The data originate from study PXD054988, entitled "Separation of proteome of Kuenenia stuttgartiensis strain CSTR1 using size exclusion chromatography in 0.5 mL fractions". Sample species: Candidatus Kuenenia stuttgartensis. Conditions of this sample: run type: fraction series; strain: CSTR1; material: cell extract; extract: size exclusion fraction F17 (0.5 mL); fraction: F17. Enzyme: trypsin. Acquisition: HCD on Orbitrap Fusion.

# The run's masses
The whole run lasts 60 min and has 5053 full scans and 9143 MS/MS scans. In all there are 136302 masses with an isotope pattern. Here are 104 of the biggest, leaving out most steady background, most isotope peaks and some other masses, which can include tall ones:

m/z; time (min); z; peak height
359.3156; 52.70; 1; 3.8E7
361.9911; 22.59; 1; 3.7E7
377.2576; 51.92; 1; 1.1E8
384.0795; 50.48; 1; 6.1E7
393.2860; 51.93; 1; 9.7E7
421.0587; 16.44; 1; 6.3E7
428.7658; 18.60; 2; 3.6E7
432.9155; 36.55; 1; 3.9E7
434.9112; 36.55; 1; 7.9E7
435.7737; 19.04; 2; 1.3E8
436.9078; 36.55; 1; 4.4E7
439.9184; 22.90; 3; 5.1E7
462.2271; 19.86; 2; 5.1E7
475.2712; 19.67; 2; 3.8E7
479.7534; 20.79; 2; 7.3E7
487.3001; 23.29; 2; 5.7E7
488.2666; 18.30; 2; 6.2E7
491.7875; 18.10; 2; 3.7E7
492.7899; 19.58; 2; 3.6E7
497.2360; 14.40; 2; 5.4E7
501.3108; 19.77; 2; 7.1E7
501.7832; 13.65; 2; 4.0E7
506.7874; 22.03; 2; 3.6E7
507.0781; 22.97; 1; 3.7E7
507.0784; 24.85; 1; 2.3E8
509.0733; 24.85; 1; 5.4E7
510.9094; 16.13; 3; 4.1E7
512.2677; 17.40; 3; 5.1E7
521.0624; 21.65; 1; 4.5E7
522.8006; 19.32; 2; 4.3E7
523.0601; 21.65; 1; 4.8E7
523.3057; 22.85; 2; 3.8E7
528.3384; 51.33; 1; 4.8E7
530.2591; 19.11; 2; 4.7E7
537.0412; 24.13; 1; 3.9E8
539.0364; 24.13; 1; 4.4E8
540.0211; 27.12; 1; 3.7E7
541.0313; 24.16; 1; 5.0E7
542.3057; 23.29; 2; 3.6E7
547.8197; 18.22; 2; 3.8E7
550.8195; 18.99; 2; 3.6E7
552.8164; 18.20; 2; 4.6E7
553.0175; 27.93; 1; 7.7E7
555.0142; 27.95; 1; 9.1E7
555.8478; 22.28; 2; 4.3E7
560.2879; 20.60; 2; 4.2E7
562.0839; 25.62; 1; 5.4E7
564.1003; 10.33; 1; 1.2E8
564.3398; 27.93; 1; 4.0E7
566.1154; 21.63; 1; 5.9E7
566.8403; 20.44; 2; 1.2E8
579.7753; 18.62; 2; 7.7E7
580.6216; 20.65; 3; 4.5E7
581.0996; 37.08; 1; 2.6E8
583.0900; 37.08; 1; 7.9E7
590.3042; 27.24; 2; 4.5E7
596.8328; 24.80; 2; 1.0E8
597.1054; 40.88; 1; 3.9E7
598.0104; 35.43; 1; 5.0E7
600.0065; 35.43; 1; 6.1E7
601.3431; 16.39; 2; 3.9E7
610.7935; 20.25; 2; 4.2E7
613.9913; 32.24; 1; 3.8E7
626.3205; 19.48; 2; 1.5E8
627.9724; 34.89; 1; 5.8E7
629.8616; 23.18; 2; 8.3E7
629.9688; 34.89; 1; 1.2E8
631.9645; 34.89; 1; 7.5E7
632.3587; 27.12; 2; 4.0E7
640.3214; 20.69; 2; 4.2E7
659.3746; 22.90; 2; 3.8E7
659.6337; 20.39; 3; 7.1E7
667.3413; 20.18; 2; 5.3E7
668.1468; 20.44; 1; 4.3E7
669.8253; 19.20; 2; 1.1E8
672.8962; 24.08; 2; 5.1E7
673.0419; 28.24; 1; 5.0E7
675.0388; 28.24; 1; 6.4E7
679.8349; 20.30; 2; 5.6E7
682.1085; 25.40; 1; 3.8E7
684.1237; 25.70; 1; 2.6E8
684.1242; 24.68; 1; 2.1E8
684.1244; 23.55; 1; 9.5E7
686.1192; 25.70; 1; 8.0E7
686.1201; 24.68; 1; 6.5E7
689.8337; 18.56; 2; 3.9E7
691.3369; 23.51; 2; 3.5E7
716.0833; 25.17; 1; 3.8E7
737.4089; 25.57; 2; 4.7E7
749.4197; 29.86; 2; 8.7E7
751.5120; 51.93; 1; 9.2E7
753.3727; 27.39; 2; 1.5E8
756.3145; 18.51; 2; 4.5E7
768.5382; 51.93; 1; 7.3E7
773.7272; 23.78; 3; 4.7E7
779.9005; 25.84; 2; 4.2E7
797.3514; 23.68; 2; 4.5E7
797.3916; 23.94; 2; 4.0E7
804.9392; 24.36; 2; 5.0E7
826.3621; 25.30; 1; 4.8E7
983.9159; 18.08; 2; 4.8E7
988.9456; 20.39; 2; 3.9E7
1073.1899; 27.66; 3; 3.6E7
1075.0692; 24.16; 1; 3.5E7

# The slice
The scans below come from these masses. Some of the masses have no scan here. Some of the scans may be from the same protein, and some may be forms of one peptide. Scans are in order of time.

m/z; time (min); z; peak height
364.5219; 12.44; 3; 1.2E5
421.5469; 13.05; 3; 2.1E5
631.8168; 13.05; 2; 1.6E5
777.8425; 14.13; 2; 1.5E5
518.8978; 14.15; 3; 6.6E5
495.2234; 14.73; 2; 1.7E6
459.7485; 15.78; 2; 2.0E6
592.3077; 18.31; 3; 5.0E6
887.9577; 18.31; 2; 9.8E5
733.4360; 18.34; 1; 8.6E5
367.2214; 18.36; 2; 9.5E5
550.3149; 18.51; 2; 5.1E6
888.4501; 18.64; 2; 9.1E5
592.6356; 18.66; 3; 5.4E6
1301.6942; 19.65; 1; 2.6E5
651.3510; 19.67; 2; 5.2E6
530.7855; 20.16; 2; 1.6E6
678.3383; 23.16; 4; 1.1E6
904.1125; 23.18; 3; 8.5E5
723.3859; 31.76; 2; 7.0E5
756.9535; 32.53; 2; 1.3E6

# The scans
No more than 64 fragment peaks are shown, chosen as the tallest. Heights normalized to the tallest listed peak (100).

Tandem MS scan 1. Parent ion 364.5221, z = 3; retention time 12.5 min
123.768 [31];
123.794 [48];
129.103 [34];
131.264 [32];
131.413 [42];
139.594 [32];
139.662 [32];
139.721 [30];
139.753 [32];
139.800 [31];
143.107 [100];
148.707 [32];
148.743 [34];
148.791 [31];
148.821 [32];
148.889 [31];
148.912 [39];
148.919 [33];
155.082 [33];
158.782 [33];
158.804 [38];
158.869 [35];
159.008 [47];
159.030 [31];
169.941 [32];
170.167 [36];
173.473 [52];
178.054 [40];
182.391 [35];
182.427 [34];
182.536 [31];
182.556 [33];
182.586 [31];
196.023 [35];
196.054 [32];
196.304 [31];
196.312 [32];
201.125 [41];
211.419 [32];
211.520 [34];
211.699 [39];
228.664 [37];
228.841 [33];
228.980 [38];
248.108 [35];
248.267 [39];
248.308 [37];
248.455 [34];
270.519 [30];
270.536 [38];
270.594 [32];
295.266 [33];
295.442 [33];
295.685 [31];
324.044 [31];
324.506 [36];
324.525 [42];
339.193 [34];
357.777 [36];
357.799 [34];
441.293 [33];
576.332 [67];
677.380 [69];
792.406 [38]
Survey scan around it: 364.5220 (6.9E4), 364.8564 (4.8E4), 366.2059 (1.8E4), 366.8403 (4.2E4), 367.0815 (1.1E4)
Candidates, best first:
- VEADTC(+57.02)IRK - 0.60
Source protein: Glycerate 2-kinase (kustd1461, Q1PYP3, Kuenenia stuttgartiensis), if the peptide is right
Ions assigned:
123.768 [31] = ?;
123.794 [48] = ?;
129.103 [34] = y1-18;
131.264 [32] = ?;
131.413 [42] = ?;
139.594 [32] = ?;
139.662 [32] = ?;
139.721 [30] = ?;
139.753 [32] = ?;
139.800 [31] = ?;
143.107 [100] = ?;
148.707 [32] = ?;
148.743 [34] = ?;
148.791 [31] = ?;
148.821 [32] = ?;
148.889 [31] = ?;
148.912 [39] = ?;
148.919 [33] = ?;
155.082 [33] = ?;
158.782 [33] = ?;
158.804 [38] = ?;
158.869 [35] = ?;
159.008 [47] = ?;
159.030 [31] = ?;
169.941 [32] = ?;
170.167 [36] = ?;
173.473 [52] = ?;
178.054 [40] = ?;
182.391 [35] = ?;
182.427 [34] = ?;
182.536 [31] = ?;
182.556 [33] = ?;
182.586 [31] = ?;
196.023 [35] = ?;
196.054 [32] = ?;
196.304 [31] = ?;
196.312 [32] = ?;
201.125 [41] = a2;
211.419 [32] = ?;
211.520 [34] = ?;
211.699 [39] = ?;
228.664 [37] = ?;
228.841 [33] = ?;
228.980 [38] = ?;
248.108 [35] = ?;
248.267 [39] = ?;
248.308 [37] = ?;
248.455 [34] = ?;
270.519 [30] = ?;
270.536 [38] = ?;
270.594 [32] = ?;
295.266 [33] = ?;
295.442 [33] = ?;
295.685 [31] = ?;
324.044 [31] = ?;
324.506 [36] = ?;
324.525 [42] = ?;
339.193 [34] = y5^2+;
357.777 [36] = ?;
357.799 [34] = ?;
441.293 [33] = ?;
576.332 [67] = y4;
677.380 [69] = y5;
792.406 [38] = y6

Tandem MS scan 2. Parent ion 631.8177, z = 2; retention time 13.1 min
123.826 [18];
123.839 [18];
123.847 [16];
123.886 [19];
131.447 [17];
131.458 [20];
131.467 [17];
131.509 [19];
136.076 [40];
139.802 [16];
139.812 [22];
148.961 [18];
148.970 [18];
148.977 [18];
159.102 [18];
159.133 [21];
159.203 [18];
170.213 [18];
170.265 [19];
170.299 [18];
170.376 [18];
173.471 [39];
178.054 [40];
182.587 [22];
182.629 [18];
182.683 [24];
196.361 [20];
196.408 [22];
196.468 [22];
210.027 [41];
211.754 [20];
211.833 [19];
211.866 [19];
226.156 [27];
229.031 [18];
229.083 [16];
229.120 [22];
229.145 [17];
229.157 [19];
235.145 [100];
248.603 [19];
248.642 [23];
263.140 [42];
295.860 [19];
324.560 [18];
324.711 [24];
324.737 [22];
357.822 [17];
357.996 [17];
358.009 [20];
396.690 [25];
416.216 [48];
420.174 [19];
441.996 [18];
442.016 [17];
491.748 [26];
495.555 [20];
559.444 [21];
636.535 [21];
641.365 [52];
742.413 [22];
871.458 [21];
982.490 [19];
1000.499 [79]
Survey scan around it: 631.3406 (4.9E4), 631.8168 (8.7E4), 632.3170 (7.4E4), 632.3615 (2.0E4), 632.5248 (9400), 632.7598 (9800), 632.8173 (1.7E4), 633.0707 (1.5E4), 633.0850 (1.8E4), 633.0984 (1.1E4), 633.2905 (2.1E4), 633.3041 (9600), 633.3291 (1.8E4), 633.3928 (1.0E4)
Candidates, best first:
- YVEETPKPGDK - 0.99
Source protein: Glycerate 2-kinase (kustd1461, Q1PYP3, Kuenenia stuttgartiensis)
Ions assigned:
123.826 [18] = ?;
123.839 [18] = ?;
123.847 [16] = ?;
123.886 [19] = ?;
131.447 [17] = ?;
131.458 [20] = ?;
131.467 [17] = ?;
131.509 [19] = ?;
136.076 [40] = Y immonium;
139.802 [16] = ?;
139.812 [22] = ?;
148.961 [18] = ?;
148.970 [18] = ?;
148.977 [18] = ?;
159.102 [18] = ?;
159.133 [21] = ?;
159.203 [18] = ?;
170.213 [18] = ?;
170.265 [19] = ?;
170.299 [18] = ?;
170.376 [18] = ?;
173.471 [39] = ?;
178.054 [40] = ?;
182.587 [22] = ?;
182.629 [18] = ?;
182.683 [24] = ?;
196.361 [20] = ?;
196.408 [22] = ?;
196.468 [22] = ?;
210.027 [41] = ?;
211.754 [20] = ?;
211.833 [19] = ?;
211.866 [19] = ?;
226.156 [27] = ?;
229.031 [18] = ?;
229.083 [16] = ?;
229.120 [22] = ?;
229.145 [17] = ?;
229.157 [19] = ?;
235.145 [100] = a2;
248.603 [19] = ?;
248.642 [23] = ?;
263.140 [42] = b2;
295.860 [19] = ?;
324.560 [18] = ?;
324.711 [24] = ?;
324.737 [22] = ?;
357.822 [17] = ?;
357.996 [17] = ?;
358.009 [20] = ?;
396.690 [25] = ?;
416.216 [48] = y4;
420.174 [19] = ?;
441.996 [18] = ?;
442.016 [17] = ?;
491.748 [26] = y9-18^2+;
495.555 [20] = ?;
559.444 [21] = ?;
636.535 [21] = ?;
641.365 [52] = y6;
742.413 [22] = y7;
871.458 [21] = y8;
982.490 [19] = y9-18;
1000.499 [79] = y9

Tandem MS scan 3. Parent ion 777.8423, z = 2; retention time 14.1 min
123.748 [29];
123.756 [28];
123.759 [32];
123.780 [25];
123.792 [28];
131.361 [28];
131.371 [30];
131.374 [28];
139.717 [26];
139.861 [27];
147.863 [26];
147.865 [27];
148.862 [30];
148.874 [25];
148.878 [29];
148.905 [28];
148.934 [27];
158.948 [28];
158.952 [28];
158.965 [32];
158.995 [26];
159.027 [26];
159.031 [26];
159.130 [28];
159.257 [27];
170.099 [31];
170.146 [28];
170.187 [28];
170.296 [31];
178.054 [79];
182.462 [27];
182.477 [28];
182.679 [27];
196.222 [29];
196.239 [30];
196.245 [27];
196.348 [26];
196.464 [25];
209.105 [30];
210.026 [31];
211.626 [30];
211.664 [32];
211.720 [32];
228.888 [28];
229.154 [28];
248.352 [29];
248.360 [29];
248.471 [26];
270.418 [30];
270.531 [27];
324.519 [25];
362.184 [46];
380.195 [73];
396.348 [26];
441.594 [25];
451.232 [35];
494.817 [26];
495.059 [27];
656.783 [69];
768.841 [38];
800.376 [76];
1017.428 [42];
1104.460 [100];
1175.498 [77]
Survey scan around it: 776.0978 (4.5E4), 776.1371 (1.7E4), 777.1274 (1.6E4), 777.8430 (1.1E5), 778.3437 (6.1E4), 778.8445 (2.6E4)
Candidates, best first:
- EIHASGC(+57.02)PAERPAC(+57.02) - 0.90
Source protein: Glycerate 2-kinase (kustd1461, Q1PYP3, Kuenenia stuttgartiensis)
Ions assigned:
123.748 [29] = ?;
123.756 [28] = ?;
123.759 [32] = ?;
123.780 [25] = ?;
123.792 [28] = ?;
131.361 [28] = ?;
131.371 [30] = ?;
131.374 [28] = ?;
139.717 [26] = ?;
139.861 [27] = ?;
147.863 [26] = ?;
147.865 [27] = ?;
148.862 [30] = ?;
148.874 [25] = ?;
148.878 [29] = ?;
148.905 [28] = ?;
148.934 [27] = ?;
158.948 [28] = ?;
158.952 [28] = ?;
158.965 [32] = ?;
158.995 [26] = ?;
159.027 [26] = ?;
159.031 [26] = ?;
159.130 [28] = ?;
159.257 [27] = ?;
170.099 [31] = ?;
170.146 [28] = ?;
170.187 [28] = ?;
170.296 [31] = ?;
178.054 [79] = ?;
182.462 [27] = ?;
182.477 [28] = ?;
182.679 [27] = ?;
196.222 [29] = ?;
196.239 [30] = ?;
196.245 [27] = ?;
196.348 [26] = ?;
196.464 [25] = ?;
209.105 [30] = ?;
210.026 [31] = ?;
211.626 [30] = ?;
211.664 [32] = ?;
211.720 [32] = ?;
228.888 [28] = ?;
229.154 [28] = ?;
248.352 [29] = ?;
248.360 [29] = ?;
248.471 [26] = ?;
270.418 [30] = ?;
270.531 [27] = ?;
324.519 [25] = ?;
362.184 [46] = b3-18;
380.195 [73] = b3;
396.348 [26] = ?;
441.594 [25] = ?;
451.232 [35] = b4;
494.817 [26] = ?;
495.059 [27] = ?;
656.783 [69] = y12^2+;
768.841 [38] = p-18^2+;
800.376 [76] = y7;
1017.428 [42] = y9;
1104.460 [100] = y10;
1175.498 [77] = y11

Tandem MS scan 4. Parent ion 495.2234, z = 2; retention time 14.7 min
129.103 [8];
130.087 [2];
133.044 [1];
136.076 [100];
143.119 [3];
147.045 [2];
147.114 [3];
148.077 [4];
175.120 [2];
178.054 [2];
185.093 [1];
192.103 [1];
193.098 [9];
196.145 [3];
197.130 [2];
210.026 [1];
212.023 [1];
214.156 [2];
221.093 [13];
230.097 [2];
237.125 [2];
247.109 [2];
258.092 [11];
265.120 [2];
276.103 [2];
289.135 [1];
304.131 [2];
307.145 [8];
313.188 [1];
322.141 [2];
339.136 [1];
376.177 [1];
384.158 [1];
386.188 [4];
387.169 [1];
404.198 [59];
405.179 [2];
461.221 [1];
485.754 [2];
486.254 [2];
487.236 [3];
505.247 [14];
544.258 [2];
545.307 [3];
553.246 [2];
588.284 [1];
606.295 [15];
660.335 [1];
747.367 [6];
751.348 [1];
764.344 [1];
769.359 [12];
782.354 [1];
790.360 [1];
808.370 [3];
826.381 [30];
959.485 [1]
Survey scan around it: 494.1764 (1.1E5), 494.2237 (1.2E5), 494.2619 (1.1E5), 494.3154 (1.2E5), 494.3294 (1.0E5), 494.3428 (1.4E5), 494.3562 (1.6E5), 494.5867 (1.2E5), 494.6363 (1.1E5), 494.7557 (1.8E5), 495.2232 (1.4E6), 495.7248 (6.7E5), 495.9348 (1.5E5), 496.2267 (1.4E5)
Candidates, best first:
- YGYTTPC(+57.02)K - 0.99
Source protein: Glycerate 2-kinase (kustd1461, Q1PYP3, Kuenenia stuttgartiensis)
Ions assigned:
129.103 [8] = y1-18;
130.087 [2] = y1-17;
133.044 [1] = C(cam) immonium;
136.076 [100] = Y immonium;
143.119 [3] = ?;
147.045 [2] = ?;
147.114 [3] = y1;
148.077 [4] = ?;
175.120 [2] = ?;
178.054 [2] = ?;
185.093 [1] = ?;
192.103 [1] = ?;
193.098 [9] = a2;
196.145 [3] = ?;
197.130 [2] = ?;
210.026 [1] = ?;
212.023 [1] = ?;
214.156 [2] = ?;
221.093 [13] = b2;
230.097 [2] = internal-PC(+57.02)-28;
237.125 [2] = internal-YT-28;
247.109 [2] = internal-YT-18;
258.092 [11] = internal-PC(+57.02);
265.120 [2] = internal-YT;
276.103 [2] = ?;
289.135 [1] = y2-18;
304.131 [2] = internal-GYT-18;
307.145 [8] = y2;
313.188 [1] = ?;
322.141 [2] = internal-GYT;
339.136 [1] = ?;
376.177 [1] = y6-18^2+;
384.158 [1] = b3;
386.188 [4] = y3-18;
387.169 [1] = y3-17;
404.198 [59] = y3;
405.179 [2] = y7-17^2+;
461.221 [1] = ?;
485.754 [2] = ?;
486.254 [2] = ?;
487.236 [3] = y4-18;
505.247 [14] = y4;
544.258 [2] = ?;
545.307 [3] = ?;
553.246 [2] = ?;
588.284 [1] = y5-18;
606.295 [15] = y5;
660.335 [1] = ?;
747.367 [6] = ?;
751.348 [1] = y6-18;
764.344 [1] = ?;
769.359 [12] = y6;
782.354 [1] = ?;
790.360 [1] = ?;
808.370 [3] = y7-18;
826.381 [30] = y7;
959.485 [1] = ?

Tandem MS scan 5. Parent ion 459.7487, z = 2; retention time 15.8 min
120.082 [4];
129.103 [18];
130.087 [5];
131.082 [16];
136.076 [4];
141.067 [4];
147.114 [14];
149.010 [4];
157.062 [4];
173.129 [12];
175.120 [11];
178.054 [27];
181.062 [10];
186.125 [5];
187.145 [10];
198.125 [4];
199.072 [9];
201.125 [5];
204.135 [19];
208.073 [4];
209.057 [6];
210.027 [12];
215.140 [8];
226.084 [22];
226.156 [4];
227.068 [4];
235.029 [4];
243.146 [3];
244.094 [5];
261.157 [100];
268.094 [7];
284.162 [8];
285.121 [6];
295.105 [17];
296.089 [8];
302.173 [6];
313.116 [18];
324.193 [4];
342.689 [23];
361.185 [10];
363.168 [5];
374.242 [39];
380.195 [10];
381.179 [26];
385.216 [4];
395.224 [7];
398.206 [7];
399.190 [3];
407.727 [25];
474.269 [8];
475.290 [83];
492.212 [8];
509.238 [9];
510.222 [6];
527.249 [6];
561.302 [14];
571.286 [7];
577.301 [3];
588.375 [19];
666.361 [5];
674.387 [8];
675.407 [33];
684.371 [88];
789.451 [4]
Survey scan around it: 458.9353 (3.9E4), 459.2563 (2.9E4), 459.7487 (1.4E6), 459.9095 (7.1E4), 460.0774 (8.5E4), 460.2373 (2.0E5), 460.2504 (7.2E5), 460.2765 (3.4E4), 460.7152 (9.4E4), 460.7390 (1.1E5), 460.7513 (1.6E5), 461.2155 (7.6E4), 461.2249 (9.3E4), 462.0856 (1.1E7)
Candidates, best first:
- ENSLTIGGK - 0.99
Source protein: Glycerate 2-kinase (kustd1461, Q1PYP3, Kuenenia stuttgartiensis)
Ions assigned:
120.082 [4] = ?;
129.103 [18] = y1-18;
130.087 [5] = y1-17;
131.082 [16] = ?;
136.076 [4] = ?;
141.067 [4] = ?;
147.114 [14] = y1;
149.010 [4] = ?;
157.062 [4] = ?;
173.129 [12] = internal-SL-28;
175.120 [11] = ?;
178.054 [27] = ?;
181.062 [10] = ?;
186.125 [5] = y2-18;
187.145 [10] = internal-LT-28;
198.125 [4] = ?;
199.072 [9] = ?;
201.125 [5] = internal-SL;
204.135 [19] = y2;
208.073 [4] = ?;
209.057 [6] = ?;
210.027 [12] = ?;
215.140 [8] = internal-LT;
226.084 [22] = b2-18;
226.156 [4] = ?;
227.068 [4] = b2-17;
235.029 [4] = ?;
243.146 [3] = y3-18;
244.094 [5] = b2;
261.157 [100] = y3;
268.094 [7] = ?;
284.162 [8] = internal-SLT-18;
285.121 [6] = ?;
295.105 [17] = ?;
296.089 [8] = ?;
302.173 [6] = internal-SLT;
313.116 [18] = b3-18;
324.193 [4] = ?;
342.689 [23] = ?;
361.185 [10] = ?;
363.168 [5] = ?;
374.242 [39] = y4;
380.195 [10] = ?;
381.179 [26] = ?;
385.216 [4] = ?;
395.224 [7] = ?;
398.206 [7] = ?;
399.190 [3] = ?;
407.727 [25] = ?;
474.269 [8] = ?;
475.290 [83] = y5;
492.212 [8] = ?;
509.238 [9] = ?;
510.222 [6] = ?;
527.249 [6] = b5-18;
561.302 [14] = ?;
571.286 [7] = ?;
577.301 [3] = ?;
588.375 [19] = y6;
666.361 [5] = ?;
674.387 [8] = ?;
675.407 [33] = y7;
684.371 [88] = ?;
789.451 [4] = y8

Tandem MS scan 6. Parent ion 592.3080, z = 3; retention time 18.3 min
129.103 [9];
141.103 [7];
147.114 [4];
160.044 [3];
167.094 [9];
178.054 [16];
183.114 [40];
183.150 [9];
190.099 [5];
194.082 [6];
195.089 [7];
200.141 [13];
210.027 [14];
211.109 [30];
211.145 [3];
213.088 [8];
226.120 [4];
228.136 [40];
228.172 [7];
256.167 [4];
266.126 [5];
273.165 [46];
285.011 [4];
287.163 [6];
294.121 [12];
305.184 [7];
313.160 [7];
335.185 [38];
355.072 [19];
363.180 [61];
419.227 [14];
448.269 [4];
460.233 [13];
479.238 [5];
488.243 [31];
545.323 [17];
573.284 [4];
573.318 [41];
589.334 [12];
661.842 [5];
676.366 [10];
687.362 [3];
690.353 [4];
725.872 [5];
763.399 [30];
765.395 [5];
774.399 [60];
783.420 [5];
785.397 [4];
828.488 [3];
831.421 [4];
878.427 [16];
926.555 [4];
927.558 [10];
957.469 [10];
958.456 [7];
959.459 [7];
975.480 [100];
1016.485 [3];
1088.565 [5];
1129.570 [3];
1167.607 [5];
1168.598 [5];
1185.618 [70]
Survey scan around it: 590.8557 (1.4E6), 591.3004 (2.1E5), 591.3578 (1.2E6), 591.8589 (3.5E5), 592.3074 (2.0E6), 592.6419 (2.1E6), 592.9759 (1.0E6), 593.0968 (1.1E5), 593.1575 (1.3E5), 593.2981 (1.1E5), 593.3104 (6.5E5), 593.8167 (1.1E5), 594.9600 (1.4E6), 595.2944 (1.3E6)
Candidates, best first:
- LNPAGHPIPDSSGINGTK - 0.99
Source protein: Glycerate 2-kinase (kustd1461, Q1PYP3, Kuenenia stuttgartiensis)
Ions assigned:
129.103 [9] = y1-18;
141.103 [7] = ?;
147.114 [4] = y1;
160.044 [3] = ?;
167.094 [9] = internal-GH-28;
178.054 [16] = ?;
183.114 [40] = ?;
183.150 [9] = internal-PI-28;
190.099 [5] = ?;
194.082 [6] = ?;
195.089 [7] = internal-GH;
200.141 [13] = a2;
210.027 [14] = ?;
211.109 [30] = b2-17;
211.145 [3] = internal-PI;
213.088 [8] = internal-PD;
226.120 [4] = internal-PAG;
228.136 [40] = b2;
228.172 [7] = ?;
256.167 [4] = ?;
266.126 [5] = internal-AGH;
273.165 [46] = ?;
285.011 [4] = ?;
287.163 [6] = ?;
294.121 [12] = ?;
305.184 [7] = y3;
313.160 [7] = ?;
335.185 [38] = ?;
355.072 [19] = ?;
363.180 [61] = internal-PAGH;
419.227 [14] = y4;
448.269 [4] = ?;
460.233 [13] = internal-PAGHP;
479.238 [5] = y10-18^2+;
488.243 [31] = y10^2+;
545.323 [17] = ?;
573.284 [4] = b6-17;
573.318 [41] = internal-PAGHPI;
589.334 [12] = y6;
661.842 [5] = y13^2+;
676.366 [10] = y7;
687.362 [3] = b7;
690.353 [4] = y14^2+;
725.872 [5] = y15^2+;
763.399 [30] = y8;
765.395 [5] = y16-18^2+;
774.399 [60] = y16^2+;
783.420 [5] = b8-17;
785.397 [4] = ?;
828.488 [3] = ?;
831.421 [4] = y17^2+;
878.427 [16] = y9;
926.555 [4] = ?;
927.558 [10] = ?;
957.469 [10] = y10-18;
958.456 [7] = y10-17;
959.459 [7] = y10-17 13C;
975.480 [100] = y10;
1016.485 [3] = ?;
1088.565 [5] = y11;
1129.570 [3] = ?;
1167.607 [5] = y12-18;
1168.598 [5] = y12-17;
1185.618 [70] = y12

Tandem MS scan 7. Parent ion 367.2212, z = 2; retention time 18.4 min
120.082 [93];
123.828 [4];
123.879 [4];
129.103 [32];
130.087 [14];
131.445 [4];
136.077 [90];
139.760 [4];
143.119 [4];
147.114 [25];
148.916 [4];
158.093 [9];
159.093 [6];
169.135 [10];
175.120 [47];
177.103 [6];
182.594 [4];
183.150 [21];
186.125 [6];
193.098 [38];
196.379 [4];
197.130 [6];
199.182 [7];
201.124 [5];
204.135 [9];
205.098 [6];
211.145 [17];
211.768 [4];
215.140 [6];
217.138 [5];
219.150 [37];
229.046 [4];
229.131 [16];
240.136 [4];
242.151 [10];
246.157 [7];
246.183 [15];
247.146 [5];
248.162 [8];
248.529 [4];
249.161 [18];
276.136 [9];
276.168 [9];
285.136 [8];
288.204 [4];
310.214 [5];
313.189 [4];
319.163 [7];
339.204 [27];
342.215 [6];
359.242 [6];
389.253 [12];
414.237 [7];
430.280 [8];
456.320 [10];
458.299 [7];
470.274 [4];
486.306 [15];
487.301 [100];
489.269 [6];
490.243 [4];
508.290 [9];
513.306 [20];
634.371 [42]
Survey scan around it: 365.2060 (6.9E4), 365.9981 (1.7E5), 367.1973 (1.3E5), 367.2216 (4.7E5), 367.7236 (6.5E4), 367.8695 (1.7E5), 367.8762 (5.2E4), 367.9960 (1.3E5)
Candidates, best first:
- VFGAIAR - 0.99
Source protein: Glycerate 2-kinase (kustd1461, Q1PYP3, Kuenenia stuttgartiensis)
Ions assigned:
120.082 [93] = F immonium;
123.828 [4] = ?;
123.879 [4] = ?;
129.103 [32] = ?;
130.087 [14] = ?;
131.445 [4] = ?;
136.077 [90] = ?;
139.760 [4] = ?;
143.119 [4] = ?;
147.114 [25] = ?;
148.916 [4] = ?;
158.093 [9] = y1-17;
159.093 [6] = ?;
169.135 [10] = ?;
175.120 [47] = y1;
177.103 [6] = internal-FG-28;
182.594 [4] = ?;
183.150 [21] = ?;
186.125 [6] = ?;
193.098 [38] = ?;
196.379 [4] = ?;
197.130 [6] = ?;
199.182 [7] = ?;
201.124 [5] = ?;
204.135 [9] = ?;
205.098 [6] = internal-FG;
211.145 [17] = ?;
211.768 [4] = ?;
215.140 [6] = ?;
217.138 [5] = ?;
219.150 [37] = a2;
229.046 [4] = ?;
229.131 [16] = ?;
240.136 [4] = ?;
242.151 [10] = internal-GAI;
246.157 [7] = y2;
246.183 [15] = ?;
247.146 [5] = b2;
248.162 [8] = ?;
248.529 [4] = ?;
249.161 [18] = ?;
276.136 [9] = internal-FGA;
276.168 [9] = ?;
285.136 [8] = ?;
288.204 [4] = ?;
310.214 [5] = ?;
313.189 [4] = internal-GAIA;
319.163 [7] = ?;
339.204 [27] = ?;
342.215 [6] = y3-17;
359.242 [6] = y3;
389.253 [12] = ?;
414.237 [7] = ?;
430.280 [8] = y4;
456.320 [10] = ?;
458.299 [7] = ?;
470.274 [4] = b5-18;
486.306 [15] = ?;
487.301 [100] = y5;
489.269 [6] = ?;
490.243 [4] = ?;
508.290 [9] = ?;
513.306 [20] = ?;
634.371 [42] = y6

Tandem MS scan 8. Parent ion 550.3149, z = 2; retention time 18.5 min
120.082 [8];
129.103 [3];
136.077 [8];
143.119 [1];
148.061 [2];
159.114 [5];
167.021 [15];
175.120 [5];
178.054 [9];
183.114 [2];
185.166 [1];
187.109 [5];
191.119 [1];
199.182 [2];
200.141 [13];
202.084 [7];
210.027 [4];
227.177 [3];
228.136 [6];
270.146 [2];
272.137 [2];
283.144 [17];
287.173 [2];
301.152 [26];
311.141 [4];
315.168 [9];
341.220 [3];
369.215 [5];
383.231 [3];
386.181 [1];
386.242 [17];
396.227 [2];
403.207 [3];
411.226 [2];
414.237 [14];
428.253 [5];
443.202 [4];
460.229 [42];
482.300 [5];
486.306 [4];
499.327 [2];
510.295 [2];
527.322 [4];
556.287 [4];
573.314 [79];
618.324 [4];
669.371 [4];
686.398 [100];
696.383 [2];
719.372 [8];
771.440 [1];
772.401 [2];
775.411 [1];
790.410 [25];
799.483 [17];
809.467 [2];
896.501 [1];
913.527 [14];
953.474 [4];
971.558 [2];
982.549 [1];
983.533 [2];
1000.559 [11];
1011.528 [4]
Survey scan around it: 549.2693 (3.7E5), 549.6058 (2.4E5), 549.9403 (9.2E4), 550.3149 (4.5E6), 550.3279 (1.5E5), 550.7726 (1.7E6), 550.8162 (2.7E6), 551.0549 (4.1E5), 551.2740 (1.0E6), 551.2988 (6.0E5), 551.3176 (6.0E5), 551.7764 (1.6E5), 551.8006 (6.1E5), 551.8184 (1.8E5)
Candidates, best first:
- VSNIIIGNNR - 0.99
Source protein: Glycerate 2-kinase (kustd1461, Q1PYP3, Kuenenia stuttgartiensis)
Ions assigned:
120.082 [8] = ?;
129.103 [3] = ?;
136.077 [8] = ?;
143.119 [1] = ?;
148.061 [2] = ?;
159.114 [5] = a2;
167.021 [15] = ?;
175.120 [5] = y1;
178.054 [9] = ?;
183.114 [2] = ?;
185.166 [1] = ?;
187.109 [5] = b2;
191.119 [1] = ?;
199.182 [2] = internal-II-28;
200.141 [13] = internal-NI-28;
202.084 [7] = internal-SN;
210.027 [4] = ?;
227.177 [3] = internal-II;
228.136 [6] = internal-NI;
270.146 [2] = ?;
272.137 [2] = y2-17;
283.144 [17] = b3-18;
287.173 [2] = ?;
301.152 [26] = b3;
311.141 [4] = ?;
315.168 [9] = internal-SNI;
341.220 [3] = internal-NII;
369.215 [5] = ?;
383.231 [3] = ?;
386.181 [1] = y3-17;
386.242 [17] = a4;
396.227 [2] = b4-18;
403.207 [3] = y3;
411.226 [2] = ?;
414.237 [14] = b4;
428.253 [5] = internal-SNII;
443.202 [4] = y4-17;
460.229 [42] = y4;
482.300 [5] = ?;
486.306 [4] = ?;
499.327 [2] = a5;
510.295 [2] = b5-17;
527.322 [4] = b5;
556.287 [4] = y5-17;
573.314 [79] = y5;
618.324 [4] = ?;
669.371 [4] = y6-17;
686.398 [100] = y6;
696.383 [2] = ?;
719.372 [8] = ?;
771.440 [1] = ?;
772.401 [2] = ?;
775.411 [1] = ?;
790.410 [25] = ?;
799.483 [17] = y7;
809.467 [2] = ?;
896.501 [1] = y8-17;
913.527 [14] = y8;
953.474 [4] = ?;
971.558 [2] = ?;
982.549 [1] = y9-18;
983.533 [2] = y9-17;
1000.559 [11] = y9;
1011.528 [4] = ?
Probable second peptide in the scan: FYATSNLER (2+), giving b2 311.141, y5 618.324, y6 719.372, y7 790.410, y8 953.474

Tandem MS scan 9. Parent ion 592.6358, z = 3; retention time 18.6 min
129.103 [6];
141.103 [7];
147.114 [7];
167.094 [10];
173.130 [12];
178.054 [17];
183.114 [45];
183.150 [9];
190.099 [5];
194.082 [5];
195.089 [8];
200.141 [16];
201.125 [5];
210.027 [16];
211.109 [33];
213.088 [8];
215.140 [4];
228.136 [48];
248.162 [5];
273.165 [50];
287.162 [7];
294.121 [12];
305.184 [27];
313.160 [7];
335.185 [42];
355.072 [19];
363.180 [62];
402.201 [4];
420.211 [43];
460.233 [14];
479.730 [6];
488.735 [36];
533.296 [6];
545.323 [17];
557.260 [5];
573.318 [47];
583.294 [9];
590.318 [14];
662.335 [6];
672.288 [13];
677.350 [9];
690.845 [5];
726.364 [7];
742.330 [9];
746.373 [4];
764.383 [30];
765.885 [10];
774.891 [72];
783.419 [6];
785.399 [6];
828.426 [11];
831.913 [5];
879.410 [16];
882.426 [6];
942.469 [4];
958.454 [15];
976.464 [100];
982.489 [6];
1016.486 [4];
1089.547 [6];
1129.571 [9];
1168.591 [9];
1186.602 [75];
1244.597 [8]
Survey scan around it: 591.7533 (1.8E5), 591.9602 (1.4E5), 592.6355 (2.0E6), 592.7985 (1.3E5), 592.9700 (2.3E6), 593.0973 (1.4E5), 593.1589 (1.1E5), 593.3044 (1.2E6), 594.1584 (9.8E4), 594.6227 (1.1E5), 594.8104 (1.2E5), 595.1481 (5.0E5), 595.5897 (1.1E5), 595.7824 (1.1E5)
Against scan 6, this peptide measures about 0.98 Da heavier. The peaks in common include that scan's b2, y1 and y3. Moved by the same mass: scan 6's y4 to 420.211, y6 to 590.318, y7 to 677.350, y8 to 764.383, y9 to 879.410.
Candidates, best first:
- LNPAGHPIPDSSGIN(+0.98)GTK - 0.99
Source protein: Glycerate 2-kinase (kustd1461, Q1PYP3, Kuenenia stuttgartiensis)
Ions assigned:
129.103 [6] = y1-18;
141.103 [7] = ?;
147.114 [7] = y1;
167.094 [10] = internal-GH-28;
173.130 [12] = ?;
178.054 [17] = ?;
183.114 [45] = ?;
183.150 [9] = ?;
190.099 [5] = ?;
194.082 [5] = ?;
195.089 [8] = internal-GH;
200.141 [16] = a2;
201.125 [5] = ?;
210.027 [16] = ?;
211.109 [33] = b2-17;
213.088 [8] = internal-PD;
215.140 [4] = ?;
228.136 [48] = b2;
248.162 [5] = y2;
273.165 [50] = ?;
287.162 [7] = ?;
294.121 [12] = ?;
305.184 [27] = y3;
313.160 [7] = ?;
335.185 [42] = ?;
355.072 [19] = ?;
363.180 [62] = internal-PAGH;
402.201 [4] = y4-18;
420.211 [43] = y4;
460.233 [14] = internal-PAGHP;
479.730 [6] = y10-18^2+;
488.735 [36] = y10^2+;
533.296 [6] = y5;
545.323 [17] = ?;
557.260 [5] = internal-PDSSGI;
573.318 [47] = internal-PAGHPI;
583.294 [9] = ?;
590.318 [14] = y6;
662.335 [6] = y13^2+;
672.288 [13] = ?;
677.350 [9] = y7;
690.845 [5] = y14^2+;
726.364 [7] = y15^2+;
742.330 [9] = ?;
746.373 [4] = y8-18;
764.383 [30] = y8;
765.885 [10] = y16-18^2+;
774.891 [72] = y16^2+;
783.419 [6] = b8-17;
785.399 [6] = ?;
828.426 [11] = ?;
831.913 [5] = y17^2+;
879.410 [16] = y9;
882.426 [6] = ?;
942.469 [4] = ?;
958.454 [15] = y10-18;
976.464 [100] = y10;
982.489 [6] = ?;
1016.486 [4] = ?;
1089.547 [6] = y11;
1129.571 [9] = ?;
1168.591 [9] = b12-18;
1186.602 [75] = b12;
1244.597 [8] = ?

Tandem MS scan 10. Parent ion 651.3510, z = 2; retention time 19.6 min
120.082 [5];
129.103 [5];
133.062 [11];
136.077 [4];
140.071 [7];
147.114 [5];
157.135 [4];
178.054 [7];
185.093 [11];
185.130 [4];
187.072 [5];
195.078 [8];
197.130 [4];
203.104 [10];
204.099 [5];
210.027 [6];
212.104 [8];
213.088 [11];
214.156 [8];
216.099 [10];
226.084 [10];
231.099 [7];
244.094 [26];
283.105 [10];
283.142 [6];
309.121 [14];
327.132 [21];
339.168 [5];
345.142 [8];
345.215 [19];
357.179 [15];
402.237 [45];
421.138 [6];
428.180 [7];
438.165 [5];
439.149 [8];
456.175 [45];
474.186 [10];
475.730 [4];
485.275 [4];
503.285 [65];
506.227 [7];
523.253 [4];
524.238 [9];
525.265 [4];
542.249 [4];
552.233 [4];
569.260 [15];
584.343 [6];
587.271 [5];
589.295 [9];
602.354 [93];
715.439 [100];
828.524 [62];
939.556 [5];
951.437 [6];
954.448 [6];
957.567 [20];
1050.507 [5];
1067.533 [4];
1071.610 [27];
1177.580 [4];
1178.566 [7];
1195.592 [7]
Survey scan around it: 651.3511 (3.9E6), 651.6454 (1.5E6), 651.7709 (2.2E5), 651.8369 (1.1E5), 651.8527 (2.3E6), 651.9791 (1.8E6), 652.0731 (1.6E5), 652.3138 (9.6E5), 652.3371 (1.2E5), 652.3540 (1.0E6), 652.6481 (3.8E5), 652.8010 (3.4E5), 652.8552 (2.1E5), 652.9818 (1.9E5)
Candidates, best first:
- ETNELIVTGPTK - 0.99
Source protein: Glycerate 2-kinase (kustd1461, Q1PYP3, Kuenenia stuttgartiensis)
Ions assigned:
120.082 [5] = ?;
129.103 [5] = y1-18;
133.062 [11] = ?;
136.077 [4] = ?;
140.071 [7] = ?;
147.114 [5] = y1;
157.135 [4] = ?;
178.054 [7] = ?;
185.093 [11] = ?;
185.130 [4] = ?;
187.072 [5] = ?;
195.078 [8] = ?;
197.130 [4] = ?;
203.104 [10] = a2;
204.099 [5] = ?;
210.027 [6] = ?;
212.104 [8] = ?;
213.088 [11] = b2-18;
214.156 [8] = ?;
216.099 [10] = internal-TN;
226.084 [10] = internal-NE-18;
231.099 [7] = b2;
244.094 [26] = internal-NE;
283.105 [10] = ?;
283.142 [6] = ?;
309.121 [14] = ?;
327.132 [21] = b3-18;
339.168 [5] = internal-NEL-18;
345.142 [8] = b3;
345.215 [19] = y3;
357.179 [15] = internal-NEL;
402.237 [45] = y4;
421.138 [6] = ?;
428.180 [7] = ?;
438.165 [5] = ?;
439.149 [8] = ?;
456.175 [45] = b4-18;
474.186 [10] = b4;
475.730 [4] = ?;
485.275 [4] = y5-18;
503.285 [65] = y5;
506.227 [7] = ?;
523.253 [4] = ?;
524.238 [9] = ?;
525.265 [4] = ?;
542.249 [4] = ?;
552.233 [4] = ?;
569.260 [15] = b5-18;
584.343 [6] = y6-18;
587.271 [5] = b5;
589.295 [9] = ?;
602.354 [93] = y6;
715.439 [100] = y7;
828.524 [62] = y8;
939.556 [5] = y9-18;
951.437 [6] = ?;
954.448 [6] = ?;
957.567 [20] = y9;
1050.507 [5] = ?;
1067.533 [4] = ?;
1071.610 [27] = y10;
1177.580 [4] = ?;
1178.566 [7] = ?;
1195.592 [7] = ?

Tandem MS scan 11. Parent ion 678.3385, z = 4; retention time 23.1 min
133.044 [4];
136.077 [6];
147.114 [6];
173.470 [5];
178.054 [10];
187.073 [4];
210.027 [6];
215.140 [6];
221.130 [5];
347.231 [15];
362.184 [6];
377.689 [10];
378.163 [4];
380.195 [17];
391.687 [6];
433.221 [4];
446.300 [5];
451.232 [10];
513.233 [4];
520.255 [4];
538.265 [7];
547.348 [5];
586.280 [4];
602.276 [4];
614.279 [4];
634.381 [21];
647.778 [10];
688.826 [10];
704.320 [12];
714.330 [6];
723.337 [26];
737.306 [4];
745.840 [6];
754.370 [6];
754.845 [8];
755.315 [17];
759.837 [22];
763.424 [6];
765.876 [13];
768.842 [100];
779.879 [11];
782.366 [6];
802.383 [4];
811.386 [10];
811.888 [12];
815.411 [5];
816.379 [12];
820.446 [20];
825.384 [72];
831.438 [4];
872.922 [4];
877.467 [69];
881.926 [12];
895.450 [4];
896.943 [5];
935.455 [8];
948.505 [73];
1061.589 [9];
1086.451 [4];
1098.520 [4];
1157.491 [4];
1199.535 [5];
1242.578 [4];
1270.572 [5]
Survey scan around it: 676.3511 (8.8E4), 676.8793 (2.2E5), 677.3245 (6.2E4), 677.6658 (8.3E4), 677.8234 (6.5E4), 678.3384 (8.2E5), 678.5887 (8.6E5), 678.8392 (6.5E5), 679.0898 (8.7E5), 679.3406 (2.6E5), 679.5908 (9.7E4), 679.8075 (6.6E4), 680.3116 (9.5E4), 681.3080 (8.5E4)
Candidates, best first:
- EIHASGC(+57.02)PAERPAC(+57.02)IIAGGESTVTVK - 0.99
Source protein: Glycerate 2-kinase (kustd1461, Q1PYP3, Kuenenia stuttgartiensis)
Ions assigned:
133.044 [4] = C(cam) immonium;
136.077 [6] = ?;
147.114 [6] = y1;
173.470 [5] = ?;
178.054 [10] = ?;
187.073 [4] = internal-GE;
210.027 [6] = ?;
215.140 [6] = a2;
221.130 [5] = ?;
347.231 [15] = y3;
362.184 [6] = b3-18;
377.689 [10] = ?;
378.163 [4] = b7^2+;
380.195 [17] = b3;
391.687 [6] = ?;
433.221 [4] = b4-18;
446.300 [5] = y4;
451.232 [10] = b4;
513.233 [4] = ?;
520.255 [4] = b5-18;
538.265 [7] = b5;
547.348 [5] = y5;
586.280 [4] = ?;
602.276 [4] = ?;
614.279 [4] = ?;
634.381 [21] = y6;
647.778 [10] = ?;
688.826 [10] = b13^2+;
704.320 [12] = ?;
714.330 [6] = ?;
723.337 [26] = ?;
737.306 [4] = b7-18;
745.840 [6] = ?;
754.370 [6] = ?;
754.845 [8] = ?;
755.315 [17] = b7;
759.837 [22] = b14-18^2+;
763.424 [6] = y7;
765.876 [13] = ?;
768.842 [100] = b14^2+;
779.879 [11] = ?;
782.366 [6] = ?;
802.383 [4] = ?;
811.386 [10] = ?;
811.888 [12] = ?;
815.411 [5] = ?;
816.379 [12] = b15-18^2+;
820.446 [20] = y8;
825.384 [72] = b15^2+;
831.438 [4] = ?;
872.922 [4] = b16-18^2+;
877.467 [69] = y9;
881.926 [12] = b16^2+;
895.450 [4] = ?;
896.943 [5] = ?;
935.455 [8] = ?;
948.505 [73] = y10;
1061.589 [9] = y11;
1086.451 [4] = ?;
1098.520 [4] = ?;
1157.491 [4] = ?;
1199.535 [5] = ?;
1242.578 [4] = ?;
1270.572 [5] = ?

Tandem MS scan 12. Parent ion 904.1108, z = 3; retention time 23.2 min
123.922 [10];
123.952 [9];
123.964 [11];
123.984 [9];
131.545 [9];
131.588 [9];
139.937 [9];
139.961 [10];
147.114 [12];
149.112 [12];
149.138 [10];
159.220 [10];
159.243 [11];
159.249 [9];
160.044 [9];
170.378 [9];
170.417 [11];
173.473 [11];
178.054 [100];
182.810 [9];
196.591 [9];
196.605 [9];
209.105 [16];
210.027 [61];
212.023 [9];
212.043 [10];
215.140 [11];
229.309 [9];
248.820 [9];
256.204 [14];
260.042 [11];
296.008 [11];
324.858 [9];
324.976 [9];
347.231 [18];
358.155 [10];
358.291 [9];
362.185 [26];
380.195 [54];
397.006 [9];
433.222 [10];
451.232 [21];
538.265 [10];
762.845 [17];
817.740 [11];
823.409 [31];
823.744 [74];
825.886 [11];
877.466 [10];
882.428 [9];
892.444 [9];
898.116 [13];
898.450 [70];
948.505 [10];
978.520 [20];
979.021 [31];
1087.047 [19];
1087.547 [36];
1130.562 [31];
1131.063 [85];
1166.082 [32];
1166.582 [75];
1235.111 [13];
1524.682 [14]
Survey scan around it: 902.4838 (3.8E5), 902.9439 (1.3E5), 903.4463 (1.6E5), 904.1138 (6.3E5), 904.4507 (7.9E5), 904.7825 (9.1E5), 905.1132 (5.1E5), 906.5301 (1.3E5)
The same neutral mass as scan 11, at another charge and at about the same time. The peaks in common include that scan's b3, b4, b5, y1, y3, y9 and y10.
Candidates, best first:
- EIHASGC(+57.02)PAERPAC(+57.02)IIAGGESTVTVK - 0.90
Source protein: Glycerate 2-kinase (kustd1461, Q1PYP3, Kuenenia stuttgartiensis)
Ions assigned:
123.922 [10] = ?;
123.952 [9] = ?;
123.964 [11] = ?;
123.984 [9] = ?;
131.545 [9] = ?;
131.588 [9] = ?;
139.937 [9] = ?;
139.961 [10] = ?;
147.114 [12] = y1;
149.112 [12] = ?;
149.138 [10] = ?;
159.220 [10] = ?;
159.243 [11] = ?;
159.249 [9] = ?;
160.044 [9] = ?;
170.378 [9] = ?;
170.417 [11] = ?;
173.473 [11] = ?;
178.054 [100] = ?;
182.810 [9] = ?;
196.591 [9] = ?;
196.605 [9] = ?;
209.105 [16] = ?;
210.027 [61] = ?;
212.023 [9] = ?;
212.043 [10] = ?;
215.140 [11] = a2;
229.309 [9] = ?;
248.820 [9] = ?;
256.204 [14] = ?;
260.042 [11] = ?;
296.008 [11] = ?;
324.858 [9] = ?;
324.976 [9] = ?;
347.231 [18] = y3;
358.155 [10] = ?;
358.291 [9] = ?;
362.185 [26] = b3-18;
380.195 [54] = b3;
397.006 [9] = ?;
433.222 [10] = b4-18;
451.232 [21] = b4;
538.265 [10] = b5;
762.845 [17] = ?;
817.740 [11] = ?;
823.409 [31] = y24^3+;
823.744 [74] = y24^3+ 13C;
825.886 [11] = ?;
877.466 [10] = y9;
882.428 [9] = ?;
892.444 [9] = ?;
898.116 [13] = p-18^3+;
898.450 [70] = p-17^3+;
948.505 [10] = y10;
978.520 [20] = y19^2+;
979.021 [31] = y19^2+ 13C;
1087.047 [19] = y21^2+;
1087.547 [36] = y21^2+ 13C;
1130.562 [31] = y22^2+;
1131.063 [85] = ?;
1166.082 [32] = y23^2+;
1166.582 [75] = y23^2+ 13C;
1235.111 [13] = ?;
1524.682 [14] = ?

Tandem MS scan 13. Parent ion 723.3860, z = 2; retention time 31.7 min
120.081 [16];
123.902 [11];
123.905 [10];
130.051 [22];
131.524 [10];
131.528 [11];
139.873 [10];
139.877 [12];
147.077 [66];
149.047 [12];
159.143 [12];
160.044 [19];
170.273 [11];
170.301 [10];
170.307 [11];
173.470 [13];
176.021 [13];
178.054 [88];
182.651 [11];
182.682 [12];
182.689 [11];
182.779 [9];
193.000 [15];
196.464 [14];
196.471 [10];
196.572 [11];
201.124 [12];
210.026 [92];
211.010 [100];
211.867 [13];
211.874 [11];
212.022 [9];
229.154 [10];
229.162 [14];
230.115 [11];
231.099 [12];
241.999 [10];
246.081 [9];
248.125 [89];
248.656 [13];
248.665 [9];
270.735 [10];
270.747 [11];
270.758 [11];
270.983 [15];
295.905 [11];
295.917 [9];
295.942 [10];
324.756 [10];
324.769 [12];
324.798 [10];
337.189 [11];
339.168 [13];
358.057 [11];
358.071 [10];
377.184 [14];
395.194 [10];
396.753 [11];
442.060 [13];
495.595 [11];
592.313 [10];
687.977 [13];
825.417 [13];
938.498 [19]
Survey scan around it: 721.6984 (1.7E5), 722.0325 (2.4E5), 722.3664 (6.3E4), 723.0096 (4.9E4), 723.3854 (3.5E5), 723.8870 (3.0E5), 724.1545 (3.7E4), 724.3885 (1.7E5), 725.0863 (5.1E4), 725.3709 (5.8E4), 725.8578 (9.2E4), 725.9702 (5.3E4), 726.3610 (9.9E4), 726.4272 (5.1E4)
Candidates, best first: no peptide assigned

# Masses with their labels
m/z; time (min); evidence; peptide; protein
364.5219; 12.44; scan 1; VEADTC(+57.02)IRK (uncertain); Glycerate 2-kinase (Q1PYP3), if the peptide is right
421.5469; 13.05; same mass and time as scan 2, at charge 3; YVEETPKPGDK; Glycerate 2-kinase (Q1PYP3)
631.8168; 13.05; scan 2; YVEETPKPGDK; Glycerate 2-kinase (Q1PYP3)
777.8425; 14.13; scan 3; EIHASGC(+57.02)PAERPAC(+57.02); Glycerate 2-kinase (Q1PYP3)
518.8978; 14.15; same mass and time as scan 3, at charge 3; EIHASGC(+57.02)PAERPAC(+57.02); Glycerate 2-kinase (Q1PYP3)
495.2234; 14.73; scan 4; YGYTTPC(+57.02)K; Glycerate 2-kinase (Q1PYP3)
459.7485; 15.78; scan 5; ENSLTIGGK; Glycerate 2-kinase (Q1PYP3)
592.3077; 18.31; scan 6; LNPAGHPIPDSSGINGTK; Glycerate 2-kinase (Q1PYP3)
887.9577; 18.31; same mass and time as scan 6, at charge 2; LNPAGHPIPDSSGINGTK; Glycerate 2-kinase (Q1PYP3)
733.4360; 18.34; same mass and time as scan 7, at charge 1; VFGAIAR; Glycerate 2-kinase (Q1PYP3)
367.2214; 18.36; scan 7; VFGAIAR; Glycerate 2-kinase (Q1PYP3)
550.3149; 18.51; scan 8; VSNIIIGNNR; Glycerate 2-kinase (Q1PYP3)
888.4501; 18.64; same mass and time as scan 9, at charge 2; LNPAGHPIPDSSGIN(+0.98)GTK; Glycerate 2-kinase (Q1PYP3)
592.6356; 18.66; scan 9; LNPAGHPIPDSSGIN(+0.98)GTK; Glycerate 2-kinase (Q1PYP3)
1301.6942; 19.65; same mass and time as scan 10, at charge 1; ETNELIVTGPTK; Glycerate 2-kinase (Q1PYP3)
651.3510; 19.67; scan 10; ETNELIVTGPTK; Glycerate 2-kinase (Q1PYP3)
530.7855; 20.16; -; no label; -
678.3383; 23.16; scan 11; EIHASGC(+57.02)PAERPAC(+57.02)IIAGGESTVTVK; Glycerate 2-kinase (Q1PYP3)
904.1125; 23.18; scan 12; EIHASGC(+57.02)PAERPAC(+57.02)IIAGGESTVTVK; Glycerate 2-kinase (Q1PYP3)
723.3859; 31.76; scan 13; no label; -
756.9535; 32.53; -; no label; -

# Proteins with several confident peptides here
- Scans 2, 3, 4, 5, 6, 7, 8, 9, 10, 11 and 12: 9 peptides of Glycerate 2-kinase (kustd1461, Q1PYP3, Kuenenia stuttgartiensis). These scans cover residues 48-56, 99-106, 110-127, 265-275, 280-289, 323-355 and 431-442 of its 454 residues. Scan 1 may belong here too.